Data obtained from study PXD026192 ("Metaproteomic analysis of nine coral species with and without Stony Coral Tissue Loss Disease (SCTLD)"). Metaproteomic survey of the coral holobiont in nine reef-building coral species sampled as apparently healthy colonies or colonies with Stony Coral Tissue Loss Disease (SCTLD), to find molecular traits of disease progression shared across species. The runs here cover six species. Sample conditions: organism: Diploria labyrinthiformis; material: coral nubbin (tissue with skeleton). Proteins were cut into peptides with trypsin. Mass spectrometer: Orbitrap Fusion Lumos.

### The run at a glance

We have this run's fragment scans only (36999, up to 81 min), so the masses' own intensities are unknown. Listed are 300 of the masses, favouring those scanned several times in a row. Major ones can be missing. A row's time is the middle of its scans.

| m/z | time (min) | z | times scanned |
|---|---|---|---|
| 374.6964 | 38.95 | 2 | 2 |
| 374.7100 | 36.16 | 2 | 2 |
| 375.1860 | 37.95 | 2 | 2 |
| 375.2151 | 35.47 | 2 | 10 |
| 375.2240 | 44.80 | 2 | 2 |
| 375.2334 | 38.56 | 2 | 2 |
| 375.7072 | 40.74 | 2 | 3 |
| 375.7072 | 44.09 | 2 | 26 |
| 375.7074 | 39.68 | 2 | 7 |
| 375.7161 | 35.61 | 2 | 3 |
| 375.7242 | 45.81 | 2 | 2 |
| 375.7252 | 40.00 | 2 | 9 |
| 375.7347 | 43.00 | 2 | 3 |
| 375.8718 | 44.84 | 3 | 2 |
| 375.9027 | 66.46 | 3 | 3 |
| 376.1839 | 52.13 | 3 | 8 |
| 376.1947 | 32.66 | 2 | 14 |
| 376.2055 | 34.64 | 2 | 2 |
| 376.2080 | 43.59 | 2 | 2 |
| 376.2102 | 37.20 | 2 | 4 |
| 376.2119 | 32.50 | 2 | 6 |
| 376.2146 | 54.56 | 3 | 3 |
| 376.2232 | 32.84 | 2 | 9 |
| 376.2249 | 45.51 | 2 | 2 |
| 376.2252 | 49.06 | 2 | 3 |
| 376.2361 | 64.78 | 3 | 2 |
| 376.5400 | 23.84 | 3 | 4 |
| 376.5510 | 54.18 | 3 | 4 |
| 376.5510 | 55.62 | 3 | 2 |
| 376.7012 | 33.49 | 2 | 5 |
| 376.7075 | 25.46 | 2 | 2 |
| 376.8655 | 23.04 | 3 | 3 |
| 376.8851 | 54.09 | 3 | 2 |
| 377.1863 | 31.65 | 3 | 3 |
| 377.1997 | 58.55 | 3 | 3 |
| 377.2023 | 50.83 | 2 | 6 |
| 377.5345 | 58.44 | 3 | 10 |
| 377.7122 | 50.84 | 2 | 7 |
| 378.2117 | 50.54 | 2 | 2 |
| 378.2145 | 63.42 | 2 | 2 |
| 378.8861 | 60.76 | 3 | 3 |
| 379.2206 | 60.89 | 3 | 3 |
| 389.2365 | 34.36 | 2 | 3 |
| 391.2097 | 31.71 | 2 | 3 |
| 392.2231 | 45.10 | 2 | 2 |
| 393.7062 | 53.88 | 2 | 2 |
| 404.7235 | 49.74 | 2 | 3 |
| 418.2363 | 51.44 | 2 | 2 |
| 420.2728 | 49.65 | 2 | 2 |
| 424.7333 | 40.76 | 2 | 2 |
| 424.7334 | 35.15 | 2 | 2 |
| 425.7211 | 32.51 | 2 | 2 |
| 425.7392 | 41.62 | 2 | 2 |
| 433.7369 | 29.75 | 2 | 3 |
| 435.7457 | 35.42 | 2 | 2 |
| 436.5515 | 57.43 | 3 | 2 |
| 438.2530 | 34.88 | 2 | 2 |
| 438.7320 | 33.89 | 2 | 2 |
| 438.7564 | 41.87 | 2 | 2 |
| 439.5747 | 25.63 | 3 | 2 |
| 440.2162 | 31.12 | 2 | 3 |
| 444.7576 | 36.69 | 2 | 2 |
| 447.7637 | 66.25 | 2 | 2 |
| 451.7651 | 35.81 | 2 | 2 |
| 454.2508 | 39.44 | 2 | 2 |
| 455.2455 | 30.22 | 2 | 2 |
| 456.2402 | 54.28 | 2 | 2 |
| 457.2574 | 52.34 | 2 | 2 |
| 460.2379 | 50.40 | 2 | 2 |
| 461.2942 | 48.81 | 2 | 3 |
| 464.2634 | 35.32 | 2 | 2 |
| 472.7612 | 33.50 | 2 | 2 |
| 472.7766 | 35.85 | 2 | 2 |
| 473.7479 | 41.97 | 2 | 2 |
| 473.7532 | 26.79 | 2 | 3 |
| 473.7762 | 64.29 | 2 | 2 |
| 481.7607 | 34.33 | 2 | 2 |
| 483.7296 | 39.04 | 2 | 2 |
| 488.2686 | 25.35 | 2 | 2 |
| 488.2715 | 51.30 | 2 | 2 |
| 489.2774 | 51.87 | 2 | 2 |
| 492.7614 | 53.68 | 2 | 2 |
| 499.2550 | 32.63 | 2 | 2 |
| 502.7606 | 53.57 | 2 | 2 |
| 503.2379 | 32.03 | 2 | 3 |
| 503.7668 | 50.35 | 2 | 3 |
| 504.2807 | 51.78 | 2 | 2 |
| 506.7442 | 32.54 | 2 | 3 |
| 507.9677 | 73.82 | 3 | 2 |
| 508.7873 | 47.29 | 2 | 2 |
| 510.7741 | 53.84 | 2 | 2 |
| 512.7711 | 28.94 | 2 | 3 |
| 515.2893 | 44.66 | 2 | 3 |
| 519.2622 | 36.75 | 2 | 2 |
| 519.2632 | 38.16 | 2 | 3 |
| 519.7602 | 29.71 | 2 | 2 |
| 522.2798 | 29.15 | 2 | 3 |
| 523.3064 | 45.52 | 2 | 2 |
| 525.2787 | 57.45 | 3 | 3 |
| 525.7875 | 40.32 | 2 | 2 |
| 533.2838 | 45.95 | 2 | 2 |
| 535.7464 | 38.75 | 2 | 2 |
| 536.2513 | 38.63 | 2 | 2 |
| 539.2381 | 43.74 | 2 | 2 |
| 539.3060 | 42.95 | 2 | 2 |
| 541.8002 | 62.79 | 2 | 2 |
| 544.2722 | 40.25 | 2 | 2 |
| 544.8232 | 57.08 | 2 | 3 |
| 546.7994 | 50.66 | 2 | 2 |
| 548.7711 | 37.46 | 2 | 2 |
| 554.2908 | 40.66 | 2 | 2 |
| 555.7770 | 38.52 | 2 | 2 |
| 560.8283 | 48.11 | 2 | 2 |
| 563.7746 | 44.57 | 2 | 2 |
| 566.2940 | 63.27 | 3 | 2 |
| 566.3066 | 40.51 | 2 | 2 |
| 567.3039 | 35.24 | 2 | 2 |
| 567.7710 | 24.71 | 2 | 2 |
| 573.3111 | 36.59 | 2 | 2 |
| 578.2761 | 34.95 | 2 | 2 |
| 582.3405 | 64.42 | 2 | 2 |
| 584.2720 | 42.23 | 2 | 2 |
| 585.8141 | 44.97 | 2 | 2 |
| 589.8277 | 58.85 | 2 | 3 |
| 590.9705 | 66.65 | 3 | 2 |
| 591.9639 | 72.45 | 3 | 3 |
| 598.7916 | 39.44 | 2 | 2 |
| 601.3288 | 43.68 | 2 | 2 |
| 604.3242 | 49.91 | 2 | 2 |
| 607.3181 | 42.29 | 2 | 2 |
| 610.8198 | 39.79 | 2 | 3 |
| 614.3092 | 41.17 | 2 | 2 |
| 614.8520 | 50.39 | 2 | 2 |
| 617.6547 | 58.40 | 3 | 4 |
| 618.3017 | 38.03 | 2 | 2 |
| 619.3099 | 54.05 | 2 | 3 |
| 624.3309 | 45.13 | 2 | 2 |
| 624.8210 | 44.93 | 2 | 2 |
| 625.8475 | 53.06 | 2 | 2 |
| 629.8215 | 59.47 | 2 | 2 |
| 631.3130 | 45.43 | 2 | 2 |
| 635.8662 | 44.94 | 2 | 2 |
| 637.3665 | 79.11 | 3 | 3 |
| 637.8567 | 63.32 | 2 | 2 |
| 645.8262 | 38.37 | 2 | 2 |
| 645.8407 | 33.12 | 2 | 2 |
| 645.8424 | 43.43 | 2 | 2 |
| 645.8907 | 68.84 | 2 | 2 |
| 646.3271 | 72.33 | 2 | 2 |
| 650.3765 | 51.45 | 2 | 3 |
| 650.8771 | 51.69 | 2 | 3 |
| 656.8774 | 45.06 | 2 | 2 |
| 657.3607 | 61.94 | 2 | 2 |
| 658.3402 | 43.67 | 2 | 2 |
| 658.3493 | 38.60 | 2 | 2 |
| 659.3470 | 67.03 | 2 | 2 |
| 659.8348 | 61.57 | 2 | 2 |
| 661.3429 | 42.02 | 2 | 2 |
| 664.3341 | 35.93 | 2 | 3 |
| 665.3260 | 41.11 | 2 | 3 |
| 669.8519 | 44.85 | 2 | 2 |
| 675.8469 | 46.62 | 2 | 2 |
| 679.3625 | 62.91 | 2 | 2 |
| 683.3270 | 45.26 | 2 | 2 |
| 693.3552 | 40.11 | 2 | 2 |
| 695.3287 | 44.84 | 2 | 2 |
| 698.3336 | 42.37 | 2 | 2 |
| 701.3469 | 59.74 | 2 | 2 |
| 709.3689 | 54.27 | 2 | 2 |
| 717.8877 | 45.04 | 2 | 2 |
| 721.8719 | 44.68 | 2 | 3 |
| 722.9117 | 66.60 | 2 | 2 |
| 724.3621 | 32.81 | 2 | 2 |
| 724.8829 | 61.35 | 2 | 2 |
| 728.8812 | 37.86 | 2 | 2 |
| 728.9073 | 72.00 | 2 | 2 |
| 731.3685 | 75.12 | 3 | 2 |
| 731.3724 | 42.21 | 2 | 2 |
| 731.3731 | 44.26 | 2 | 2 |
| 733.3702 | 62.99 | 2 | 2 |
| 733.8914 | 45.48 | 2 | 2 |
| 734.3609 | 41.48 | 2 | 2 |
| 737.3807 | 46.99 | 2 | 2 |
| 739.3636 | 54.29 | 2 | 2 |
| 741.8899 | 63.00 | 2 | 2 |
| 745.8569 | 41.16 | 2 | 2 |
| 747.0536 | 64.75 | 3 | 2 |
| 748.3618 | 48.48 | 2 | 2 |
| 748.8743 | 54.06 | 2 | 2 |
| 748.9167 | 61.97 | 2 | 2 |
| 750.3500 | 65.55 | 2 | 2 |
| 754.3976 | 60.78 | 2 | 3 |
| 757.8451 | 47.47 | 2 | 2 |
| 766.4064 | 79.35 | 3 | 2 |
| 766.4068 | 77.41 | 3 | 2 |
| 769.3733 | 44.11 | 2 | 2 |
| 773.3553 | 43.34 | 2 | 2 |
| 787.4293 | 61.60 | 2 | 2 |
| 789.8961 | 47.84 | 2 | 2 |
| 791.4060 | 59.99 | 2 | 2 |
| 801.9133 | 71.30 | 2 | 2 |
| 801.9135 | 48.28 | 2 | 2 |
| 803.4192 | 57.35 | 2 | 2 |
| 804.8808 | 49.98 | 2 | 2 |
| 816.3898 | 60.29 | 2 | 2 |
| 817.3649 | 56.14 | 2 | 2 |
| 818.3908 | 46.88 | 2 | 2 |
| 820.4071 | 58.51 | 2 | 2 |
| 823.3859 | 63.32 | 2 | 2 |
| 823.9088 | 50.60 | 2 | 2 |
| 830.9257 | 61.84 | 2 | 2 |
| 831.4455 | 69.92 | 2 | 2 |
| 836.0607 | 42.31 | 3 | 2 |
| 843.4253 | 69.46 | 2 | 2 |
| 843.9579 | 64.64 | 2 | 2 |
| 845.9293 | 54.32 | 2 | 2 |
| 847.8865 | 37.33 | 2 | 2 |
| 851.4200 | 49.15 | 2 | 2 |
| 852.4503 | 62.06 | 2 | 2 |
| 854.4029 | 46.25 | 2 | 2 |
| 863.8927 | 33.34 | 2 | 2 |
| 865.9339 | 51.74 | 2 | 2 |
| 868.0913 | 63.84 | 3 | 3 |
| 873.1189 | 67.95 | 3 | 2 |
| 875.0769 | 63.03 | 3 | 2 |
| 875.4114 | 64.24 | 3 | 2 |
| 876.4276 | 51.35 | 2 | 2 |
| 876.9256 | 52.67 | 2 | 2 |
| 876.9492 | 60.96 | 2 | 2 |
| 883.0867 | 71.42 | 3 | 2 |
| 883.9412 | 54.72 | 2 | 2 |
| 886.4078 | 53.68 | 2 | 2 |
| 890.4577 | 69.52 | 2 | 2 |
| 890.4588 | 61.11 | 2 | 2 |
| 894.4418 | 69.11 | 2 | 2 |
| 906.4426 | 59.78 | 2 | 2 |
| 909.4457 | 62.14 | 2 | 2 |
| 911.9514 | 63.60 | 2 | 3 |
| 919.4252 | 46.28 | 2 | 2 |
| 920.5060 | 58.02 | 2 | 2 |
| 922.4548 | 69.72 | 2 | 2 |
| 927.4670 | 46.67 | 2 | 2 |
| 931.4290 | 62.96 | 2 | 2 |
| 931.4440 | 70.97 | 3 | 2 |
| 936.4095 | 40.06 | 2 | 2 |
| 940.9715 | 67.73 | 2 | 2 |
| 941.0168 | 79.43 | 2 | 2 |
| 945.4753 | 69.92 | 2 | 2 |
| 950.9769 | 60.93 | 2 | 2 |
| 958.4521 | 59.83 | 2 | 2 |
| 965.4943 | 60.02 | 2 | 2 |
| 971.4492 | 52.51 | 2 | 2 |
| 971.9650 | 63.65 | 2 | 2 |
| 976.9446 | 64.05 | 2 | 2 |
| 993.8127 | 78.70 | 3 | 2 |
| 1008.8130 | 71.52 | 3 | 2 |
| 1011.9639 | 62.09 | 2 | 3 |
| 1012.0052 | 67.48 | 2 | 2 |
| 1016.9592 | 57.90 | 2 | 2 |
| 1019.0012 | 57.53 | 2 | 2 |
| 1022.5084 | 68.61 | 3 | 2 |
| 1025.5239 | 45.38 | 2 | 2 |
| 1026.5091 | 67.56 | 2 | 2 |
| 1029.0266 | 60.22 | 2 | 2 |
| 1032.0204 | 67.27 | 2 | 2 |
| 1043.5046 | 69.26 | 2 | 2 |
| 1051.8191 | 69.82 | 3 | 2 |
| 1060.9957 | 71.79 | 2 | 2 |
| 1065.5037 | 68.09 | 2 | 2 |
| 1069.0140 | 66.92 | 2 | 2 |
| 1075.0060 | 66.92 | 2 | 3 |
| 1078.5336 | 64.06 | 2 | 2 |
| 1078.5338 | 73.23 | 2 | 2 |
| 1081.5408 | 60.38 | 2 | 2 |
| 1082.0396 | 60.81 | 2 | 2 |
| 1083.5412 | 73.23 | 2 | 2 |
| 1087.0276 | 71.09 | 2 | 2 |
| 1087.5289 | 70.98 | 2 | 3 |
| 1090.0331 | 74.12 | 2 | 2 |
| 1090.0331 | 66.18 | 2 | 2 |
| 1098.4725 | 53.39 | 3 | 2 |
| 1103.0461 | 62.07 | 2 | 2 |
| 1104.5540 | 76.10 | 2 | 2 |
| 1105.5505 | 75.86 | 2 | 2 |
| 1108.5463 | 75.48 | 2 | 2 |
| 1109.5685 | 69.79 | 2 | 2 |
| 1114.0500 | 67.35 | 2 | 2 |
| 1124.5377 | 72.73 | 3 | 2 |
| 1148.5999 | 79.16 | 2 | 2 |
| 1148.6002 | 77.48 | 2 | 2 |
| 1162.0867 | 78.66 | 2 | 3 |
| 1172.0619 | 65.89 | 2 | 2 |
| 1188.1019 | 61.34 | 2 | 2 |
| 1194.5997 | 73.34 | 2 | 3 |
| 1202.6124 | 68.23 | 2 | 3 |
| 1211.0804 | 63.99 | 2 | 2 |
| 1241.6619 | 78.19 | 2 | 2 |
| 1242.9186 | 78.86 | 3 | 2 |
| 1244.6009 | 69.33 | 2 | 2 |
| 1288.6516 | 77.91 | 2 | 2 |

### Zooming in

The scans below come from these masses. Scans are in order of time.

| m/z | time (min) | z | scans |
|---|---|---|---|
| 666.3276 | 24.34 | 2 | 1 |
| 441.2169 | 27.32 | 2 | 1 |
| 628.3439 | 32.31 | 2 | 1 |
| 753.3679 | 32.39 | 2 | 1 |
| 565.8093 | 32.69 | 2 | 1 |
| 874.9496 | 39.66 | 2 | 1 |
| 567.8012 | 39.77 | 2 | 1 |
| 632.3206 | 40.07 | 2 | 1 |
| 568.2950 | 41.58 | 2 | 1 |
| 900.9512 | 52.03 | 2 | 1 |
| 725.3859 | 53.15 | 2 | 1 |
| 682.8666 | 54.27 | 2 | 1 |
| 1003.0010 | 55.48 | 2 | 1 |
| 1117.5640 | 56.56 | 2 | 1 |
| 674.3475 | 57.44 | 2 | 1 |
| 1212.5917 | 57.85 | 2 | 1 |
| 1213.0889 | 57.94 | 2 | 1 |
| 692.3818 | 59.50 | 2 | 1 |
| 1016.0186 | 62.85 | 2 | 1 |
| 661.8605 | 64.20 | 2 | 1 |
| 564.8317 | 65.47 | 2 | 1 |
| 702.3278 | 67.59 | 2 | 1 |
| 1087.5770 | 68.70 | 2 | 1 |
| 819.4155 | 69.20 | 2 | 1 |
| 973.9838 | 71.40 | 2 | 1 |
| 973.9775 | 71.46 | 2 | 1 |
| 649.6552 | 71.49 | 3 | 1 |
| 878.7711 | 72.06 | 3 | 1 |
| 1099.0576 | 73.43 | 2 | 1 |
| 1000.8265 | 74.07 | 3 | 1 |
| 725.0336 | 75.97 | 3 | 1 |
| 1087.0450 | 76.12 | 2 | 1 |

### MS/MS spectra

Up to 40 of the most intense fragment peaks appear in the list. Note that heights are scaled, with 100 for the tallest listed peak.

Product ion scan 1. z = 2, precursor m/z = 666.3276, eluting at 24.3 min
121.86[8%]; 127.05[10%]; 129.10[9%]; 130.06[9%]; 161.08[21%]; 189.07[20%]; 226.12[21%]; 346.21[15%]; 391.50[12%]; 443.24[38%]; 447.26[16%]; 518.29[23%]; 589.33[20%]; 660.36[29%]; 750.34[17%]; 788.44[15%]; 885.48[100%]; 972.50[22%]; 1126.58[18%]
Matched peaks:
- y1-H2O+, 129.10
- a2+, 161.08
- b2+, 189.07
- PQ internal, 226.12
- y3+, 346.21
- y9++, 443.24
- y4+, 447.26
- y5+, 518.29
- y6+, 589.33
- y7+, 660.36
- y8+, 788.44
- y9+, 885.48
- y10+, 972.50
Candidate sequences:
1) GMGNSPQAAATAQK 99%

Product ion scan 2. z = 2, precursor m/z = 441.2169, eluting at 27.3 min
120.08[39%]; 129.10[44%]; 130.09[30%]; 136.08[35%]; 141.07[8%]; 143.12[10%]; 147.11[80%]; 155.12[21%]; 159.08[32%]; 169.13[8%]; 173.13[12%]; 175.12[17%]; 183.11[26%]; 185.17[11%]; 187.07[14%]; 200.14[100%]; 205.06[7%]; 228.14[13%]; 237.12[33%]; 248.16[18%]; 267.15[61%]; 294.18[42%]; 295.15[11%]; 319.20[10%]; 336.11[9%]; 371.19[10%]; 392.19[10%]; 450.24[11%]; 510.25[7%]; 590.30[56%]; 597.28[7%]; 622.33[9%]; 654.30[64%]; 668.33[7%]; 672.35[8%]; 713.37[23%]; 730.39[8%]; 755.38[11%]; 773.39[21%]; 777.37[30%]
Matched peaks:
- y1-H2O+, 129.10
- y1-NH3+, 130.09
- y1+, 147.11
- a2+, 200.14
- b2+, 228.14
- y2+, 248.16
- y3+, 319.20
- GM(+15.99)M internal, 336.11
- y4+, 450.24
- y6-CH4SO+, 590.30
- y5+, 597.28
- y6+, 654.30
Candidate sequences:
1) NLGM(+15.99)MATK 90%
2) NLGMM(+15.99)ATK 5%
These differ only in where the modification sits.

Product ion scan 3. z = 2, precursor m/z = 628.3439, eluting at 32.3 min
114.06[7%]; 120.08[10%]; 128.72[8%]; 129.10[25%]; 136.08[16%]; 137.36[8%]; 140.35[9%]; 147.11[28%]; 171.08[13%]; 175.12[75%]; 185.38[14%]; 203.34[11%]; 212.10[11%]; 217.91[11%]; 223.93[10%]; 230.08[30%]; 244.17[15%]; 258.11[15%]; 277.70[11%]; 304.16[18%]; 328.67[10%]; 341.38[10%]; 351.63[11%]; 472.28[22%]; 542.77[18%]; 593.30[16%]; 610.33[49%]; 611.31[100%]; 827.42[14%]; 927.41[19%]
Matched peaks: -
Candidate sequences: unassigned

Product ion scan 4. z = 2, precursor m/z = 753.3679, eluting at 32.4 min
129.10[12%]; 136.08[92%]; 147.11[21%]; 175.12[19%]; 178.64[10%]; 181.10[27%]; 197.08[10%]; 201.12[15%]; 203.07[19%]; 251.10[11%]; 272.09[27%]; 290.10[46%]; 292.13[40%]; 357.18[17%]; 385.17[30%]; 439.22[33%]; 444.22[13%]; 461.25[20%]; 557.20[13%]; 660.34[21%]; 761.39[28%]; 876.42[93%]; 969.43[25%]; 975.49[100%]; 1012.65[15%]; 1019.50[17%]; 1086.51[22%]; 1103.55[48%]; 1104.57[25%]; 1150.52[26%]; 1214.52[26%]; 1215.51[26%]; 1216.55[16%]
Matched peaks:
- y1+, 175.12
- SL internal, 201.12
- b2+, 203.07
- b3-H2O+, 272.09
- b3+, 290.10
- b4-H2O+, 385.17
- y4-NH3+, 444.22
- y4+, 461.25
- y6+, 660.34
- y7+, 761.39
- y8+, 876.42
- y9+, 975.49
- y10-NH3+, 1086.51
- y10+, 1103.55
Candidate sequences:
1) SDSLQVN(+0.98)TAQSQAR 99%

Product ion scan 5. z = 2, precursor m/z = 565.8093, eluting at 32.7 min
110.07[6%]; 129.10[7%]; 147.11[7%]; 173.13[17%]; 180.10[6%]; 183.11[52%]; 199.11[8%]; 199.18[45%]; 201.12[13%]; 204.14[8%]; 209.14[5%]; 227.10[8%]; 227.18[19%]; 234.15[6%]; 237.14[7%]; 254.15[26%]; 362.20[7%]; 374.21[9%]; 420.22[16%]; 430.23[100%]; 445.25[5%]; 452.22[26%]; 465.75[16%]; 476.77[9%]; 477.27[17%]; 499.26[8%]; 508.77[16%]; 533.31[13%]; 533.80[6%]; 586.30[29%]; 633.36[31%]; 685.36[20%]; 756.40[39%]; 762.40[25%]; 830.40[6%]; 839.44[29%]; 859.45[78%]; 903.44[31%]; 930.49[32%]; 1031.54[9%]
Matched peaks:
- y1-H2O+, 129.10
- y1+, 147.11
- a2+, 173.13
- b2-H2O+, 183.11
- PE-CO internal, 199.11
- b2+, 201.12
- y2+, 204.14
- PE internal, 227.10
- b3-H2O+, 254.15
- y9++, 430.23
- y10++, 465.75
- y5+, 477.27
- y7+, 633.36
- y8+, 762.40
- y9+, 859.45
- y10+, 930.49
- y11+, 1031.54
Candidate sequences:
1) VTAPEGVSSVGK 99%

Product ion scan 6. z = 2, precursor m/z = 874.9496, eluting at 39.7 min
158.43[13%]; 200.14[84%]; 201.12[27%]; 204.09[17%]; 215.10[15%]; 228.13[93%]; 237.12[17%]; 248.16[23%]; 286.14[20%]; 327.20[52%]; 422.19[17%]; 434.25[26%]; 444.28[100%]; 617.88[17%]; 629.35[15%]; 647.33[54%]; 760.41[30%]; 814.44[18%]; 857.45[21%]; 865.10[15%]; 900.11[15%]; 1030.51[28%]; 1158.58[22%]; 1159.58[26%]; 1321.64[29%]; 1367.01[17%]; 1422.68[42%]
Matched peaks:
- a2+, 200.14
- VT internal, 201.12
- b2+, 228.13
- y2+, 248.16
- b3+, 327.20
- y4+, 444.28
- y6+, 629.35
- y8+, 814.44
- y10+, 1030.51
- y11+, 1158.58
- y11+ iso1, 1159.58
- y12+, 1321.64
- y13+, 1422.68
Candidate sequences:
1) NLVTYQTDANGQPVTK 99%

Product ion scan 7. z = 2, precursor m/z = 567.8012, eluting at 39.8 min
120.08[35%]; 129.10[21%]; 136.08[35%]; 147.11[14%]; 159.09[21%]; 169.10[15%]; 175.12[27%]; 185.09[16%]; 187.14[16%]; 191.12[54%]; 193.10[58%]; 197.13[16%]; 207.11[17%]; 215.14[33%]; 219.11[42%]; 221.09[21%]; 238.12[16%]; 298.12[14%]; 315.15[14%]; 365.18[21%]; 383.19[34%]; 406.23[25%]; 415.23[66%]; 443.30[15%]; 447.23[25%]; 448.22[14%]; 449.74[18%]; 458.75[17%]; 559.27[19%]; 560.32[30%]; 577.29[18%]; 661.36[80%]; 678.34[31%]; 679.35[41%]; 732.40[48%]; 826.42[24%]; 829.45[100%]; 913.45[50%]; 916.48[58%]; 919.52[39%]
Matched peaks:
- F immonium, 120.08
- PA internal, 169.10
- y1+, 175.12
- SP internal, 185.09
- TI-CO internal, 187.14
- a2+, 191.12
- TI-H2O internal, 197.13
- TI internal, 215.14
- b2+, 219.11
- y8-H2O++, 406.23
- y8++, 415.23
- y4+, 447.23
- y9-H2O++, 449.74
- y9++, 458.75
- y5+, 560.32
- y6+, 661.36
- y7+, 732.40
- y8+, 829.45
- y9+, 916.48
Candidate sequences:
1) AFSPATINTGR 99%

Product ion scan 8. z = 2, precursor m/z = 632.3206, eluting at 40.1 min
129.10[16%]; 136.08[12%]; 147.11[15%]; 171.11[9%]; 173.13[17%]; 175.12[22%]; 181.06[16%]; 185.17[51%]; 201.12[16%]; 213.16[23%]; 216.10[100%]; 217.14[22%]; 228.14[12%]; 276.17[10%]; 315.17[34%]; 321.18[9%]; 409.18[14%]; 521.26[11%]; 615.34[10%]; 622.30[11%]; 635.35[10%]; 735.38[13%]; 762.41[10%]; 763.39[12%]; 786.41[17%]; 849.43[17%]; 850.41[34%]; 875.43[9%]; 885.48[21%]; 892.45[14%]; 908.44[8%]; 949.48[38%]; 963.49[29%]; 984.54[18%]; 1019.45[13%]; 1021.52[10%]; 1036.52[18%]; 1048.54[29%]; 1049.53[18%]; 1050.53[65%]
Matched peaks:
- y1-H2O+, 129.10
- y1+, 147.11
- b2+, 216.10
- b3+, 315.17
- y3+, 409.18
- y5+, 622.30
- y6+, 735.38
- y7-CH4SO+, 786.41
- y7+, 850.41
- y8-CH4SO+, 885.48
- y8+, 949.48
- y9-CH4SO+, 984.54
- y9+, 1048.54
Candidate sequences:
1) SQVVDINVM(+15.99)DK 99%

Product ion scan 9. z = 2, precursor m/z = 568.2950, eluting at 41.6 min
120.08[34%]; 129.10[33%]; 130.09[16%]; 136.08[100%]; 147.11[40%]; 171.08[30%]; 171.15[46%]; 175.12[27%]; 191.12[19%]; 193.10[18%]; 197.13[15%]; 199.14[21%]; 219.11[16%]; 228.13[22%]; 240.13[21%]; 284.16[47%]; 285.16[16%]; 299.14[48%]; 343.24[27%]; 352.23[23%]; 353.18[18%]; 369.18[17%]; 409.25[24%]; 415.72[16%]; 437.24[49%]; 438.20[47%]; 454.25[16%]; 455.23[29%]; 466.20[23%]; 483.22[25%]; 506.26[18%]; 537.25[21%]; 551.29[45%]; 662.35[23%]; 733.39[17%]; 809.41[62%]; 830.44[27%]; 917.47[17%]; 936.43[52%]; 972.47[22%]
Against scan 7, the neutral mass is about 0.99 Da heavier. Recurring here: scan 7's b2+ and y1+. Shifted by that mass, divided by the ion's charge: that scan's y6+ to 662.35, y7+ to 733.39, y8+ to 830.44, y8++ to 415.72, y9+ to 917.47.
Matched peaks:
- F immonium, 120.08
- y1+, 175.12
- a2+, 191.12
- b2+, 219.11
- y8++, 415.72
- y6+, 662.35
- y7+, 733.39
- y8+, 830.44
- y9+, 917.47
Candidate sequences:
1) AFSPATIN(+0.98)TGR 90%

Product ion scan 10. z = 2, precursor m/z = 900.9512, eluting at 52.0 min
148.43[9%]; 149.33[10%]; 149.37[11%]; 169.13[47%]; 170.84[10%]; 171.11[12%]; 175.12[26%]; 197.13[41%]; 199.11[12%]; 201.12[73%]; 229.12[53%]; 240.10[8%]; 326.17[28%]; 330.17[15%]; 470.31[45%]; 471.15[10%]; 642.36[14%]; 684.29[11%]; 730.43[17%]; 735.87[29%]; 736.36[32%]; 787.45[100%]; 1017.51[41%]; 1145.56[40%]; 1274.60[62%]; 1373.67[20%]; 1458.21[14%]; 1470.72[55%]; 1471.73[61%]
Matched peaks:
- PV-CO internal, 169.13
- TP-CO internal, 171.11
- y1+, 175.12
- PV internal, 197.13
- TP internal, 199.11
- a2+, 201.12
- b2+, 229.12
- PVE internal, 326.17
- b3+, 330.17
- y4+, 470.31
- y6+, 730.43
- y13++, 735.87
- y7+, 787.45
- y9+, 1017.51
- y10+, 1145.56
- y11+, 1274.60
- y12+, 1373.67
- y13+, 1470.72
- y13+ iso1, 1471.73
Candidate sequences:
1) DITPVEQDDGPYPVVR isolated at M+1 99%

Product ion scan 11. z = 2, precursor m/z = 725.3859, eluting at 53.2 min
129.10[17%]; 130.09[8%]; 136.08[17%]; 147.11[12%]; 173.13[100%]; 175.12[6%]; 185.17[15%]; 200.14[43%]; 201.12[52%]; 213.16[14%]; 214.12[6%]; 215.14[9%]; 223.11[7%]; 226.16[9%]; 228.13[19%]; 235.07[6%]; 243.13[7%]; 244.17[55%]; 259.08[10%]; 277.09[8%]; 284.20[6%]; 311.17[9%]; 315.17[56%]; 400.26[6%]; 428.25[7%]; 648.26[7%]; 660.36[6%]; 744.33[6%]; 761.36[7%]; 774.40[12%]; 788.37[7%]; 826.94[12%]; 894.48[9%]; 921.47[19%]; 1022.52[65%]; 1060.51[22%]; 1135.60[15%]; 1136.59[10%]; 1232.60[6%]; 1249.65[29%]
Matched peaks:
- y1-H2O+, 129.10
- y1-NH3+, 130.09
- y1+, 147.11
- a2+, 173.13
- NI-CO internal, 200.14
- b2+, 201.12
- VN internal, 214.12
- IT internal, 215.14
- y2-H2O+, 226.16
- NI internal, 228.13
- y2+, 244.17
- b3+, 315.17
- b4+, 428.25
- y6+, 660.36
- y7+, 774.40
- y8+, 921.47
- y9+, 1022.52
- y10+, 1135.60
- y11+, 1249.65
Candidate sequences:
1) TVNITFNSESIPK 99%

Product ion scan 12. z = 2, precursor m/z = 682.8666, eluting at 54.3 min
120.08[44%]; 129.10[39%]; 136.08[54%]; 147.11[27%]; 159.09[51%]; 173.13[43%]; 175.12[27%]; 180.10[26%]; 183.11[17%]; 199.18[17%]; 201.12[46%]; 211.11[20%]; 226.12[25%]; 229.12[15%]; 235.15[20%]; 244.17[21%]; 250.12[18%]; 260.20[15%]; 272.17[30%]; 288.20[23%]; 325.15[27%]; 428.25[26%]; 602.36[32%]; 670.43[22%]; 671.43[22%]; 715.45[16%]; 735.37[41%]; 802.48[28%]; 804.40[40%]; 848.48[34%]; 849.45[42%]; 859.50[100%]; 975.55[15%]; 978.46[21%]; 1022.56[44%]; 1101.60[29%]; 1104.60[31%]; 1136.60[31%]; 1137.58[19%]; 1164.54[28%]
Matched peaks:
- Y immonium, 136.08
- y1+, 175.12
- a2+, 201.12
- b2-H2O+, 211.11
- b2+, 229.12
- b3-H2O+, 325.15
- y6+, 602.36
- y7+, 715.45
- y8+, 802.48
- y9+, 859.50
- y10+, 1022.56
- y11+, 1136.60
Candidate sequences:
1) DINYGSLATVVGR 99%

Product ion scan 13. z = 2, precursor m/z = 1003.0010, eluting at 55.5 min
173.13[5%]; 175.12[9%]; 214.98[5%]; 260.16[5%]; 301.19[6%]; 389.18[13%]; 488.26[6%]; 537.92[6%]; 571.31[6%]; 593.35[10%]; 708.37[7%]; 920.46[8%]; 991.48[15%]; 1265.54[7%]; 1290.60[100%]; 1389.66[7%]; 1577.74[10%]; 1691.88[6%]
Matched peaks:
- y1+, 175.12
- y5+, 593.35
- y6+, 708.37
- y8+, 920.46
- y9+, 991.48
- y12+, 1290.60
- y13+, 1389.66
- y15+, 1577.74
Candidate sequences:
1) GTGIVTSVPSDAPDDYAALR 90%

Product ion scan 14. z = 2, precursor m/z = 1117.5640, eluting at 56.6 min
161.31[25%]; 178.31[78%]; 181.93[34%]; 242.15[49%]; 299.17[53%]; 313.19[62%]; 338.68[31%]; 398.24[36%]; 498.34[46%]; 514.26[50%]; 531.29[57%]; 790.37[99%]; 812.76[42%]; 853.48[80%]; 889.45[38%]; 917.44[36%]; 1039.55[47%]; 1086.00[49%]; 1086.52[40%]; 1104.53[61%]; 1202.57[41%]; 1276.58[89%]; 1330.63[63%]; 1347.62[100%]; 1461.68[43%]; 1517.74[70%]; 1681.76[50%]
Matched peaks:
- b3+, 242.15
- GIAG internal, 299.17
- b4+, 313.19
- y4-NH3+, 514.26
- y4+, 531.29
- y7+, 790.37
- y8+, 889.45
- y10-H2O+, 1086.52
- y10+, 1104.53
- y12+, 1276.58
- y13+, 1347.62
- y15+, 1517.74
Candidate sequences:
1) AGIAQLYGIAGDTNVSGDQQQK 90%

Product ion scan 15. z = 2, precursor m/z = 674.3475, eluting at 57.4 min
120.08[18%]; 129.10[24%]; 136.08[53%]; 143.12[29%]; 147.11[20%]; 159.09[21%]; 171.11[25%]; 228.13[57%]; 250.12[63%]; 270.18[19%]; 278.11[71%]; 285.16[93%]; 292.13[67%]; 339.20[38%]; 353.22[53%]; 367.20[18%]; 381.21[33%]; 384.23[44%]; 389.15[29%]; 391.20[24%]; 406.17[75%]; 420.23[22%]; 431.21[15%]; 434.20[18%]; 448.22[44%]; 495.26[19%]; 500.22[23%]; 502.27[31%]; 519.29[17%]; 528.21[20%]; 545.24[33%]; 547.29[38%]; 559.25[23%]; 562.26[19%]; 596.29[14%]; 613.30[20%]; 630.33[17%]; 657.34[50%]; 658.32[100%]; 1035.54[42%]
Matched peaks: -
Candidate sequences: unassigned

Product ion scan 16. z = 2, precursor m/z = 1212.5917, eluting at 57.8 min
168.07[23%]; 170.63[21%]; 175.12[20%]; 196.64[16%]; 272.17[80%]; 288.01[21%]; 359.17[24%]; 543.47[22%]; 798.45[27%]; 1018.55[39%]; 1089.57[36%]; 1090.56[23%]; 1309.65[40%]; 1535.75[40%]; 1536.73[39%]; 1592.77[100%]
Matched peaks:
- y1+, 175.12
- y2+, 272.17
- b4-H2O+, 359.17
- y7+, 798.45
- y9+, 1018.55
- y10+, 1089.57
- y12+, 1309.65
- y14+, 1535.75
- y15+, 1592.77
Candidate sequences:
1) GFATAAGQQGPEGYAGYNAELVPR 90%

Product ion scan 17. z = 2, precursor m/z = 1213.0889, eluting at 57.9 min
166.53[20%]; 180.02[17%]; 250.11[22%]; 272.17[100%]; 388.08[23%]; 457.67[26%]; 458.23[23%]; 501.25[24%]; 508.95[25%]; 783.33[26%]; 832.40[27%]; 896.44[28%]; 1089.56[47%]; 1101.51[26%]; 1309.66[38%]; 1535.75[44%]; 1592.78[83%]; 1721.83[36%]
Matched peaks:
- y2+, 272.17
- b6-H2O+, 501.25
- b9+, 832.40
- y10+, 1089.56
- y12+, 1309.66
- y14+, 1535.75
- y15+, 1592.78
Candidate sequences:
1) GFATAAGQQGPEGYAGYNAELVPR isolated at M+1 60%

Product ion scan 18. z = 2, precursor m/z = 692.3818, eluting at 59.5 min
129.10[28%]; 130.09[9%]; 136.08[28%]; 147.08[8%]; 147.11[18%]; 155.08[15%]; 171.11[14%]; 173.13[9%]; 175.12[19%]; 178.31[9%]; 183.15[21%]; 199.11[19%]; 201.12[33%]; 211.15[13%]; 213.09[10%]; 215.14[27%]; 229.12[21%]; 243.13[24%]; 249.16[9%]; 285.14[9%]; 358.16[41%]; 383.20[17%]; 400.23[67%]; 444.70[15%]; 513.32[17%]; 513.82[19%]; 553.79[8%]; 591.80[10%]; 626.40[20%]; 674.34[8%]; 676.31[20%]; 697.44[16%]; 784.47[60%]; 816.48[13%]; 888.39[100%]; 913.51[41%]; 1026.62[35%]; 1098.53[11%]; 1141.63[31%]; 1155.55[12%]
Matched peaks:
- y1+, 175.12
- IP-CO internal, 183.15
- DL-CO internal, 201.12
- IP internal, 211.15
- a2+, 215.14
- DL internal, 229.12
- b2+, 243.13
- b3+, 358.16
- y3+, 400.23
- y4+, 513.32
- y5+, 626.40
- y6+, 697.44
- y7+, 784.47
- y8+, 913.51
- y10+, 1141.63
Candidate sequences:
1) LEDLESALIPQR 99%

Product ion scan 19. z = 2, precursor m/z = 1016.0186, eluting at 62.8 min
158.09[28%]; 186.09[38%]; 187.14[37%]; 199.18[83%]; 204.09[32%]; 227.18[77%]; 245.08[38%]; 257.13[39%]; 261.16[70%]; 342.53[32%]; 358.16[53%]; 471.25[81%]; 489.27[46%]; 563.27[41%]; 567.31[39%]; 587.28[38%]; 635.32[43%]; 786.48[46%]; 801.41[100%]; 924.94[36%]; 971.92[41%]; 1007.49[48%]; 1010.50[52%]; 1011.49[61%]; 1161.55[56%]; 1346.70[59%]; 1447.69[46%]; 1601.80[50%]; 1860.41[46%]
Matched peaks:
- a2+, 199.18
- b2+, 227.18
- GAQ internal, 257.13
- y2+, 261.16
- LED internal, 358.16
- b4+, 471.25
- y4+, 489.27
- y7+, 786.48
- precursor-NH3++, 1007.49
- y13+, 1447.69
Candidate sequences:
1) ILEDLGAQM(+15.99)EEALILDNK 85%

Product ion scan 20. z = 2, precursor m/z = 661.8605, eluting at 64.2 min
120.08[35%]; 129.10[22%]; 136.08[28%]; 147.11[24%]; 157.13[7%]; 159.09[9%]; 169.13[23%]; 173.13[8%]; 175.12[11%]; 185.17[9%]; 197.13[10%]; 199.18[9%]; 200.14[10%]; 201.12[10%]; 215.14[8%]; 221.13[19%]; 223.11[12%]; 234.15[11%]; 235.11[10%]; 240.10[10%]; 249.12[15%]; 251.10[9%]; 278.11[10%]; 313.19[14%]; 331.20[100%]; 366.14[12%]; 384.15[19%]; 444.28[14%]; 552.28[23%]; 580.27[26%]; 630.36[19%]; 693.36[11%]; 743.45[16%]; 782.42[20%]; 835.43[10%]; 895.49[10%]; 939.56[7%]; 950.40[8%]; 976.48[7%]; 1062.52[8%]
Matched peaks:
- y1-H2O+, 129.10
- y1+, 147.11
- W immonium, 159.09
- PV-CO internal, 169.13
- PV internal, 197.13
- y2+, 234.15
- b2+, 240.10
- y3-H2O+, 313.19
- y3+, 331.20
- b4-H2O+, 366.14
- b4+, 384.15
- y4+, 444.28
- a6+, 552.28
- b6+, 580.27
- y5+, 630.36
- b7+, 693.36
- y6+, 743.45
- y8+, 939.56
Candidate sequences:
1) (-17.03)-QQSGPVIWIPSK 99%

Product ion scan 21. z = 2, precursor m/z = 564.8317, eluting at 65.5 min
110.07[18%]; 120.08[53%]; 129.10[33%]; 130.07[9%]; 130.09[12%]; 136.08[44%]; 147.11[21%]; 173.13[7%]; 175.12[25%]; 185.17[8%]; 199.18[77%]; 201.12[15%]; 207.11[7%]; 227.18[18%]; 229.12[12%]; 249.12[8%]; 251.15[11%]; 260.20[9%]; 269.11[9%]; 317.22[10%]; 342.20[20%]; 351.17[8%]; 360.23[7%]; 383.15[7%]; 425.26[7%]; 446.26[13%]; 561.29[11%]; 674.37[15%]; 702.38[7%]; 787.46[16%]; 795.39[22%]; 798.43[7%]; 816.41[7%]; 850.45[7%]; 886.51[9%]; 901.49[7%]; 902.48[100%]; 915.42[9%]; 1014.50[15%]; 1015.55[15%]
Matched peaks:
- y1-H2O+, 129.10
- y1-NH3+, 130.09
- y1+, 147.11
- a2+, 199.18
- ID-CO internal, 201.12
- b2+, 227.18
- ID internal, 229.12
- y2+, 260.20
- y3+, 317.22
- b3+, 342.20
- y4+, 446.26
- y5+, 561.29
- y6+, 674.37
- y7+, 787.46
- y8+, 902.48
Candidate sequences:
1) LIDLLDEGLK 99%

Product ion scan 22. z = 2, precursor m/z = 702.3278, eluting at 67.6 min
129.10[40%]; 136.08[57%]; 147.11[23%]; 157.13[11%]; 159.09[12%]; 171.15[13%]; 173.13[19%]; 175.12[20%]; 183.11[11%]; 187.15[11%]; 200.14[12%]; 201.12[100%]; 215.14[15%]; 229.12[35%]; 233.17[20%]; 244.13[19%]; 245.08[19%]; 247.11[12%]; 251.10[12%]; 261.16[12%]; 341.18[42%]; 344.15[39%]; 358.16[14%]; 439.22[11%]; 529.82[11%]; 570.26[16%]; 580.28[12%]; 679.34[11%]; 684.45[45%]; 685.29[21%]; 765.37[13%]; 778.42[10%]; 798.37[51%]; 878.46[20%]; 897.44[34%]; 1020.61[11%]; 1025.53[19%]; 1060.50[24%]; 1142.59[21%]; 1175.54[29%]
Matched peaks:
- y1-H2O+, 129.10
- Y immonium, 136.08
- y1+, 147.11
- a2+, 201.12
- b2+, 229.12
- b3+, 344.15
- y3+, 439.22
- y4+, 570.26
- y5+, 685.29
- y6+, 798.37
- y7+, 897.44
- y8+, 1060.50
- y9+, 1175.54
Candidate sequences:
1) DLDYVLDMYEK 99%

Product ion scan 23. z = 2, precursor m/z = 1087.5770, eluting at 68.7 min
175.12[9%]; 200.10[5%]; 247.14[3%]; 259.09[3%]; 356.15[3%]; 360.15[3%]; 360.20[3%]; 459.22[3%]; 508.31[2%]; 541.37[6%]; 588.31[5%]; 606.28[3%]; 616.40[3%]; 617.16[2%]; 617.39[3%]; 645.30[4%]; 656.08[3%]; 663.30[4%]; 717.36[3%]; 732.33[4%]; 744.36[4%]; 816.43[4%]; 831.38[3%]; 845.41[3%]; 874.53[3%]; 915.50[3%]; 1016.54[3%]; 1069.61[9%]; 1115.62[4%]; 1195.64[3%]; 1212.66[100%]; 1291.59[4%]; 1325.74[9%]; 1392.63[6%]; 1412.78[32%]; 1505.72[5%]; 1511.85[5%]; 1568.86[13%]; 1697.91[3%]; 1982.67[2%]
Matched peaks:
- y1+, 175.12
- b2+, 247.14
- EE internal, 259.09
- y3+, 360.20
- b4-H2O+, 459.22
- y5+, 588.31
- b5+, 606.28
- b6-H2O+, 645.30
- b6+, 663.30
- y6+, 717.36
- b7-H2O+, 744.36
- y7+, 816.43
- b8-H2O+, 831.38
- y8+, 915.50
- y9+, 1016.54
- y10+, 1115.62
- y11-NH3+, 1195.64
- y11+, 1212.66
- y12+, 1325.74
- y13+, 1412.78
- y14+, 1511.85
- y15+, 1568.86
- y16+, 1697.91
Candidate sequences:
1) VFTEEGVSIPVTVVEVEANR 99%

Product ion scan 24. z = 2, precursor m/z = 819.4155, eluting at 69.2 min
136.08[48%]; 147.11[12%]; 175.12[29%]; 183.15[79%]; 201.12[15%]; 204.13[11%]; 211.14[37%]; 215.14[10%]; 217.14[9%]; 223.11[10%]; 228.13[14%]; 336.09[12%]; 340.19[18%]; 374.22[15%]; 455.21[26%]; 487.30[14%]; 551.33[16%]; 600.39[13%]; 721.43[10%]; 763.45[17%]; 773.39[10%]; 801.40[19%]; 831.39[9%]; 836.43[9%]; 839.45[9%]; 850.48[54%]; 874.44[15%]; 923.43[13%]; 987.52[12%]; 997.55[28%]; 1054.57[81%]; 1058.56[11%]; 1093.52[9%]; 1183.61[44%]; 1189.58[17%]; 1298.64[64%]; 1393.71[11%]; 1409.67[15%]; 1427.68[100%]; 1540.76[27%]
Matched peaks:
- Y immonium, 136.08
- y1+, 175.12
- a2+, 183.15
- b2+, 211.14
- b3+, 340.19
- y4+, 374.22
- b4+, 455.21
- y5+, 487.30
- y6+, 600.39
- y7+, 763.45
- y8+, 850.48
- y9+, 997.55
- y10+, 1054.57
- y11+, 1183.61
- y12+, 1298.64
- y13-H2O+, 1409.67
- y13+, 1427.68
- y14+, 1540.76
Candidate sequences:
1) PLEDEGFSYLLAGAR 99%

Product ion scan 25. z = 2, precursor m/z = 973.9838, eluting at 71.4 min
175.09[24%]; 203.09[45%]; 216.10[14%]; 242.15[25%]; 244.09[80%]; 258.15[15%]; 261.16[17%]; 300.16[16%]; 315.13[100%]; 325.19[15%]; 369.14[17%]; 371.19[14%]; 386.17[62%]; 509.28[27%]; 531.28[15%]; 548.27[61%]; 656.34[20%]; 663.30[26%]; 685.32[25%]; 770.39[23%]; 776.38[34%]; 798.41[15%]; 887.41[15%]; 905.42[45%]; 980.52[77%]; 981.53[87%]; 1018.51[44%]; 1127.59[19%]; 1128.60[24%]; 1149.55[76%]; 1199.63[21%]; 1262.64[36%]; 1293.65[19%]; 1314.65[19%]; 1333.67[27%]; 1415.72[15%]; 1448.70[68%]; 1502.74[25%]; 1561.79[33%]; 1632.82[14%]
Matched peaks:
- a2+, 216.10
- b2+, 244.09
- y2+, 261.16
- AID internal, 300.16
- b3+, 315.13
- b4-NH3+, 369.14
- AAID internal, 371.19
- b4+, 386.17
- y5+, 548.27
- y6+, 663.30
- b7+, 685.32
- y7+, 776.38
- b8+, 798.41
- y8-H2O+, 887.41
- y8+, 905.42
- y9+, 1018.51
- y10+, 1149.55
- y11+, 1262.64
- y12+, 1333.67
- y13+, 1448.70
- y14+, 1561.79
- y15+, 1632.82
Candidate sequences:
1) DQAAIDAIMIELDGTENK 90%

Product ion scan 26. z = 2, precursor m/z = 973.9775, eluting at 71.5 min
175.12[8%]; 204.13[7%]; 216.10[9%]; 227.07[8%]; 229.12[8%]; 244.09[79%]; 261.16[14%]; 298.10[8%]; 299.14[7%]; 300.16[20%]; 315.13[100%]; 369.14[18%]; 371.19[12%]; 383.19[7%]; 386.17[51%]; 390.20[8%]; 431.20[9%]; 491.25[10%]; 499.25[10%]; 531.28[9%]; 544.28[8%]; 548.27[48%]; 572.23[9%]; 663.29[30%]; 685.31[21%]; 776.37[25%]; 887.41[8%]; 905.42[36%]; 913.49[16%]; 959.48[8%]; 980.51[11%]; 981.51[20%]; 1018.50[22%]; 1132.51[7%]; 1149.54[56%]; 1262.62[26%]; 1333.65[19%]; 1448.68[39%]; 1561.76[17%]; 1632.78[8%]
The same precursor as scan 25 and at about the same time. Shared peaks include scan 25's y7+, y8+, y9+, y10+, y11+, y12+, y13+ and y14+.
Matched peaks:
- a2+, 216.10
- b2-NH3+, 227.07
- ID internal, 229.12
- b2+, 244.09
- y2+, 261.16
- b3-NH3+, 298.10
- AID internal, 300.16
- b3+, 315.13
- b4-NH3+, 369.14
- AAID internal, 371.19
- b4+, 386.17
- y3+, 390.20
- DAIM internal, 431.20
- y4+, 491.25
- b5+, 499.25
- y5+, 548.27
- y6+, 663.29
- b7+, 685.31
- y7+, 776.37
- y8-H2O+, 887.41
- y8+, 905.42
- y9+, 1018.50
- y10-NH3+, 1132.51
- y10+, 1149.54
- y11+, 1262.62
- y12+, 1333.65
- y13+, 1448.68
- y14+, 1561.76
- y15+, 1632.78
Candidate sequences:
1) DQAAIDAIMIELDGTENK 99%

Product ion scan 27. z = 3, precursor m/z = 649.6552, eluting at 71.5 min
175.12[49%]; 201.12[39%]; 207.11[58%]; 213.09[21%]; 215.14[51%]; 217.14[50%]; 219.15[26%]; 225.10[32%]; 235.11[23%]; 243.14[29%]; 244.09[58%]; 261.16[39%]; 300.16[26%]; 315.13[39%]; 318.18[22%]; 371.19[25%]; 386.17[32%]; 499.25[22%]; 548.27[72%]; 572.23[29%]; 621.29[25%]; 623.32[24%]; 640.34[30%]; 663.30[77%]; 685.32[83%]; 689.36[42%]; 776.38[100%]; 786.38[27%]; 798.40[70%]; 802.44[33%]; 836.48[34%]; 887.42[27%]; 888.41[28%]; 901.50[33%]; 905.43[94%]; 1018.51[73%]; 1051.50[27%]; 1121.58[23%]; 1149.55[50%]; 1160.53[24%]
Same neutral mass as scan 26, in a different charge state and at about the same time. Recurring here: that scan's b7+, y2+, y5+, y6+, y7+, y8+, y9+ and y10+.
Matched peaks:
- IE-CO internal, 215.14
- IE internal, 243.14
- b2+, 244.09
- y2+, 261.16
- AID internal, 300.16
- b3+, 315.13
- AAID internal, 371.19
- b4+, 386.17
- b5+, 499.25
- y5+, 548.27
- y6+, 663.30
- b7+, 685.32
- y7+, 776.38
- b8+, 798.40
- y8-H2O+, 887.42
- y8+, 905.43
- y9+, 1018.51
- y10+, 1149.55
Candidate sequences:
1) DQAAIDAIMIELDGTENK 99%

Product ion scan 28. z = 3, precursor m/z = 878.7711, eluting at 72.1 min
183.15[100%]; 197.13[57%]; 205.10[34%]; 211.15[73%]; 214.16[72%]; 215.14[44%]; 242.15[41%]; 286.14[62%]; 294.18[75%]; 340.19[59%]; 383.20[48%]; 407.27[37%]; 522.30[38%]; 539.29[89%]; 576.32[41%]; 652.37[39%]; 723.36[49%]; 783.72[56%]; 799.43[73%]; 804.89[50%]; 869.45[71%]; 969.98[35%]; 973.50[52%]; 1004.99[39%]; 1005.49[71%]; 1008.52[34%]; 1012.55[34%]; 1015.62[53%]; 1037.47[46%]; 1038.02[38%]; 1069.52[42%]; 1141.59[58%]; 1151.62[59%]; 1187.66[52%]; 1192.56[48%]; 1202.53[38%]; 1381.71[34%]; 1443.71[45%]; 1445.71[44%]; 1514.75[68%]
Matched peaks:
- b3+, 286.14
- b4+, 383.20
- y13++, 723.36
- y14++, 804.89
- y18++, 1004.99
- y18++ iso1, 1005.49
- y19++, 1069.52
- y10+, 1192.56
- y13+, 1445.71
Candidate sequences:
1) IGDPLEADTLYGPVHSEMAVDIYK isolated at M+1 90%

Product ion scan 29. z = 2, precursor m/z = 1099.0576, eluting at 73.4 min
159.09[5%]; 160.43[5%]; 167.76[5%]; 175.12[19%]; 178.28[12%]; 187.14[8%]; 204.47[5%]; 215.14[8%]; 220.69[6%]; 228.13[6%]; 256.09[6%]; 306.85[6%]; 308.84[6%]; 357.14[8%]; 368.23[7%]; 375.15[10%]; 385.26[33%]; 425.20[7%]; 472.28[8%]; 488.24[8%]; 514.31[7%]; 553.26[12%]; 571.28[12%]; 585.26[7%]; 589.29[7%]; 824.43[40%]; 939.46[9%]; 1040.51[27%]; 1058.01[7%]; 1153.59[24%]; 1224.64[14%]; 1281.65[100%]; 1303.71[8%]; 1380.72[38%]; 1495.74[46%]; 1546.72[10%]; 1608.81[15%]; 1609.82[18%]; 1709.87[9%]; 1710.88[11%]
Matched peaks:
- y1+, 175.12
- a2+, 187.14
- b2+, 215.14
- VGA internal, 228.13
- y3-NH3+, 368.23
- TGSE internal, 375.15
- y3+, 385.26
- b5+, 488.24
- b6-H2O+, 571.28
- b6+, 589.29
- y6+, 824.43
- y8+, 1040.51
- y9+, 1153.59
- y10+, 1224.64
- y11+, 1281.65
- y12+, 1380.72
- y13+, 1495.74
- y14+, 1608.81
- y14+ iso1, 1609.82
- y15+, 1709.87
- y15+ iso1, 1710.88
Candidate sequences:
1) LTGSETLDVGALSEYFEPLR 99%

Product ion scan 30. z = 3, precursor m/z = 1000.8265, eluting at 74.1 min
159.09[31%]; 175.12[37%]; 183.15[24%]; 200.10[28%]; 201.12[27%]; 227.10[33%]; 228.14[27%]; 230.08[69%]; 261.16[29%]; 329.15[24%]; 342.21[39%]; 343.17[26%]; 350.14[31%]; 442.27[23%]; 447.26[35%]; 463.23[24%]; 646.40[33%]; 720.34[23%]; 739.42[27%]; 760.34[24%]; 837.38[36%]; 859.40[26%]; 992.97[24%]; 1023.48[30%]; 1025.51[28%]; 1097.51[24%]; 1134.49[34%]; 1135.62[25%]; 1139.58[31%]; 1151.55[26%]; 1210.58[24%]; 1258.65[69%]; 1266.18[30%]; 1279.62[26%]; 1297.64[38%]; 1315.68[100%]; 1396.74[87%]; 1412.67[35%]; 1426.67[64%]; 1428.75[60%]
Matched peaks:
- y1+, 175.12
- b2+, 230.08
- b3+, 329.15
- y6+, 646.40
- y16++, 859.40
- y9+, 1025.51
- y10+, 1139.58
- y11+, 1210.58
Candidate sequences:
1) DNVAGVQLPIFETYADGANSYELTGLSR 70%

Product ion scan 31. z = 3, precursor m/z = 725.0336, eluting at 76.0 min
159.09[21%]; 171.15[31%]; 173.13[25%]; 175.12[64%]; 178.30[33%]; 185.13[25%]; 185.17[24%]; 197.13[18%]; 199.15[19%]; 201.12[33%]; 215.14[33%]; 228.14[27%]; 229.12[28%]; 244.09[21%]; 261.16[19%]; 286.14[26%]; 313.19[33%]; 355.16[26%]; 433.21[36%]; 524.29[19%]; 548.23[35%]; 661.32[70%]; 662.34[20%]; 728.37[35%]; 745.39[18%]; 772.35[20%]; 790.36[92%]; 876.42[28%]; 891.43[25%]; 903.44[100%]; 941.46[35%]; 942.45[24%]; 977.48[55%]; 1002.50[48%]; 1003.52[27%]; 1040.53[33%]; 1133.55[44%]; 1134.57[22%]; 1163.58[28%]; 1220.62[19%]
Matched peaks:
- a2+, 171.15
- y1+, 175.12
- b2+, 199.15
- EV-CO internal, 201.12
- EV internal, 229.12
- b3+, 313.19
- y3+, 433.21
- y4+, 548.23
- y5+, 661.32
- y6-H2O+, 772.35
- y6+, 790.36
- y7+, 903.44
- b9+, 941.46
- y8+, 1002.50
- b10+, 1040.53
- y9+, 1133.55
Candidate sequences:
1) VVNVGDEVEVMVLEIDEER 99%

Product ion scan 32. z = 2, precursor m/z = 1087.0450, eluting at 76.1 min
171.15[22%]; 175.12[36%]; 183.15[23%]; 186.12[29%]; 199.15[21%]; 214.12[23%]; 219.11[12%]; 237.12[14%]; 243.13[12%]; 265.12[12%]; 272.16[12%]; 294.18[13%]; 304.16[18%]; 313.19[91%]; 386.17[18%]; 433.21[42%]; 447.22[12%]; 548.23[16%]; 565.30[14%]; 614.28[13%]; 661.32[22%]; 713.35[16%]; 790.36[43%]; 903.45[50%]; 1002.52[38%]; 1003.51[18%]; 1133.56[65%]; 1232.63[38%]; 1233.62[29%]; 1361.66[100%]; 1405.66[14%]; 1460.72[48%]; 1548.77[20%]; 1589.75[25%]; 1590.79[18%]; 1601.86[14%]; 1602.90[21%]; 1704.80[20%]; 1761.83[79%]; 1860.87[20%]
The same neutral mass as scan 31, at another charge and at about the same time. The peaks in common include that scan's y1+, y3+, y4+, y5+, y6+, y7+, y8+ and y9+.
Matched peaks:
- a2+, 171.15
- y1+, 175.12
- VN-CO internal, 186.12
- b2+, 199.15
- VN internal, 214.12
- LE internal, 243.13
- y2+, 304.16
- b3+, 313.19
- NVGD internal, 386.17
- y3+, 433.21
- y4+, 548.23
- y5+, 661.32
- b7+, 713.35
- y6+, 790.36
- y7+, 903.45
- y8+, 1002.52
- y9+, 1133.56
- y10+, 1232.63
- y11+, 1361.66
- y12+, 1460.72
- y13+, 1589.75
- y14+, 1704.80
- y15+, 1761.83
- y16+, 1860.87
Candidate sequences:
1) VVNVGDEVEVMVLEIDEER 99%

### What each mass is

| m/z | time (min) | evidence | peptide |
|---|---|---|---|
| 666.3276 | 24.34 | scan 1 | GMGNSPQAAATAQK |
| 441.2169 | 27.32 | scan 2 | NLGM(+15.99)MATK (site uncertain) |
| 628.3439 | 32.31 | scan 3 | unknown |
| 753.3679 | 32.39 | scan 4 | SDSLQVN(+0.98)TAQSQAR |
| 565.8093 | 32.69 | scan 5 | VTAPEGVSSVGK |
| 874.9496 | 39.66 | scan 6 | NLVTYQTDANGQPVTK |
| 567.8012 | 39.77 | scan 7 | AFSPATINTGR |
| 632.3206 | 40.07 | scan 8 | SQVVDINVM(+15.99)DK |
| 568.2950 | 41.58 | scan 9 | AFSPATIN(+0.98)TGR |
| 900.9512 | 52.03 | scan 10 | DITPVEQDDGPYPVVR isolated at M+1 |
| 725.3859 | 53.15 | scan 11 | TVNITFNSESIPK |
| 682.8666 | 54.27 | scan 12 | DINYGSLATVVGR |
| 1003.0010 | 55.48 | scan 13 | GTGIVTSVPSDAPDDYAALR |
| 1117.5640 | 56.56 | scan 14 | AGIAQLYGIAGDTNVSGDQQQK |
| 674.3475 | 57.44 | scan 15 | unknown |
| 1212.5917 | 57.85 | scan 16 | GFATAAGQQGPEGYAGYNAELVPR |
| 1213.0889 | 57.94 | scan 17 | GFATAAGQQGPEGYAGYNAELVPR isolated at M+1 (uncertain) |
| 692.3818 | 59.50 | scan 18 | LEDLESALIPQR |
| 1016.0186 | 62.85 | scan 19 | ILEDLGAQM(+15.99)EEALILDNK |
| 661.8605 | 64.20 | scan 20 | (-17.03)-QQSGPVIWIPSK |
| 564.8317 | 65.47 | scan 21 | LIDLLDEGLK |
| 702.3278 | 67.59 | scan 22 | DLDYVLDMYEK |
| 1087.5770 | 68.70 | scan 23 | VFTEEGVSIPVTVVEVEANR |
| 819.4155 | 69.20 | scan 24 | PLEDEGFSYLLAGAR |
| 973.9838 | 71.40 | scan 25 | DQAAIDAIMIELDGTENK |
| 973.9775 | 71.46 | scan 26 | DQAAIDAIMIELDGTENK |
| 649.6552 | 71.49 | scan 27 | DQAAIDAIMIELDGTENK |
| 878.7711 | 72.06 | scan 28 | IGDPLEADTLYGPVHSEMAVDIYK isolated at M+1 |
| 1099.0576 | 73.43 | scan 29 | LTGSETLDVGALSEYFEPLR |
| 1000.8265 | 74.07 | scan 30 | DNVAGVQLPIFETYADGANSYELTGLSR (uncertain) |
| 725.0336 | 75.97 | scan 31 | VVNVGDEVEVMVLEIDEER |
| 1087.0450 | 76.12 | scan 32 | VVNVGDEVEVMVLEIDEER |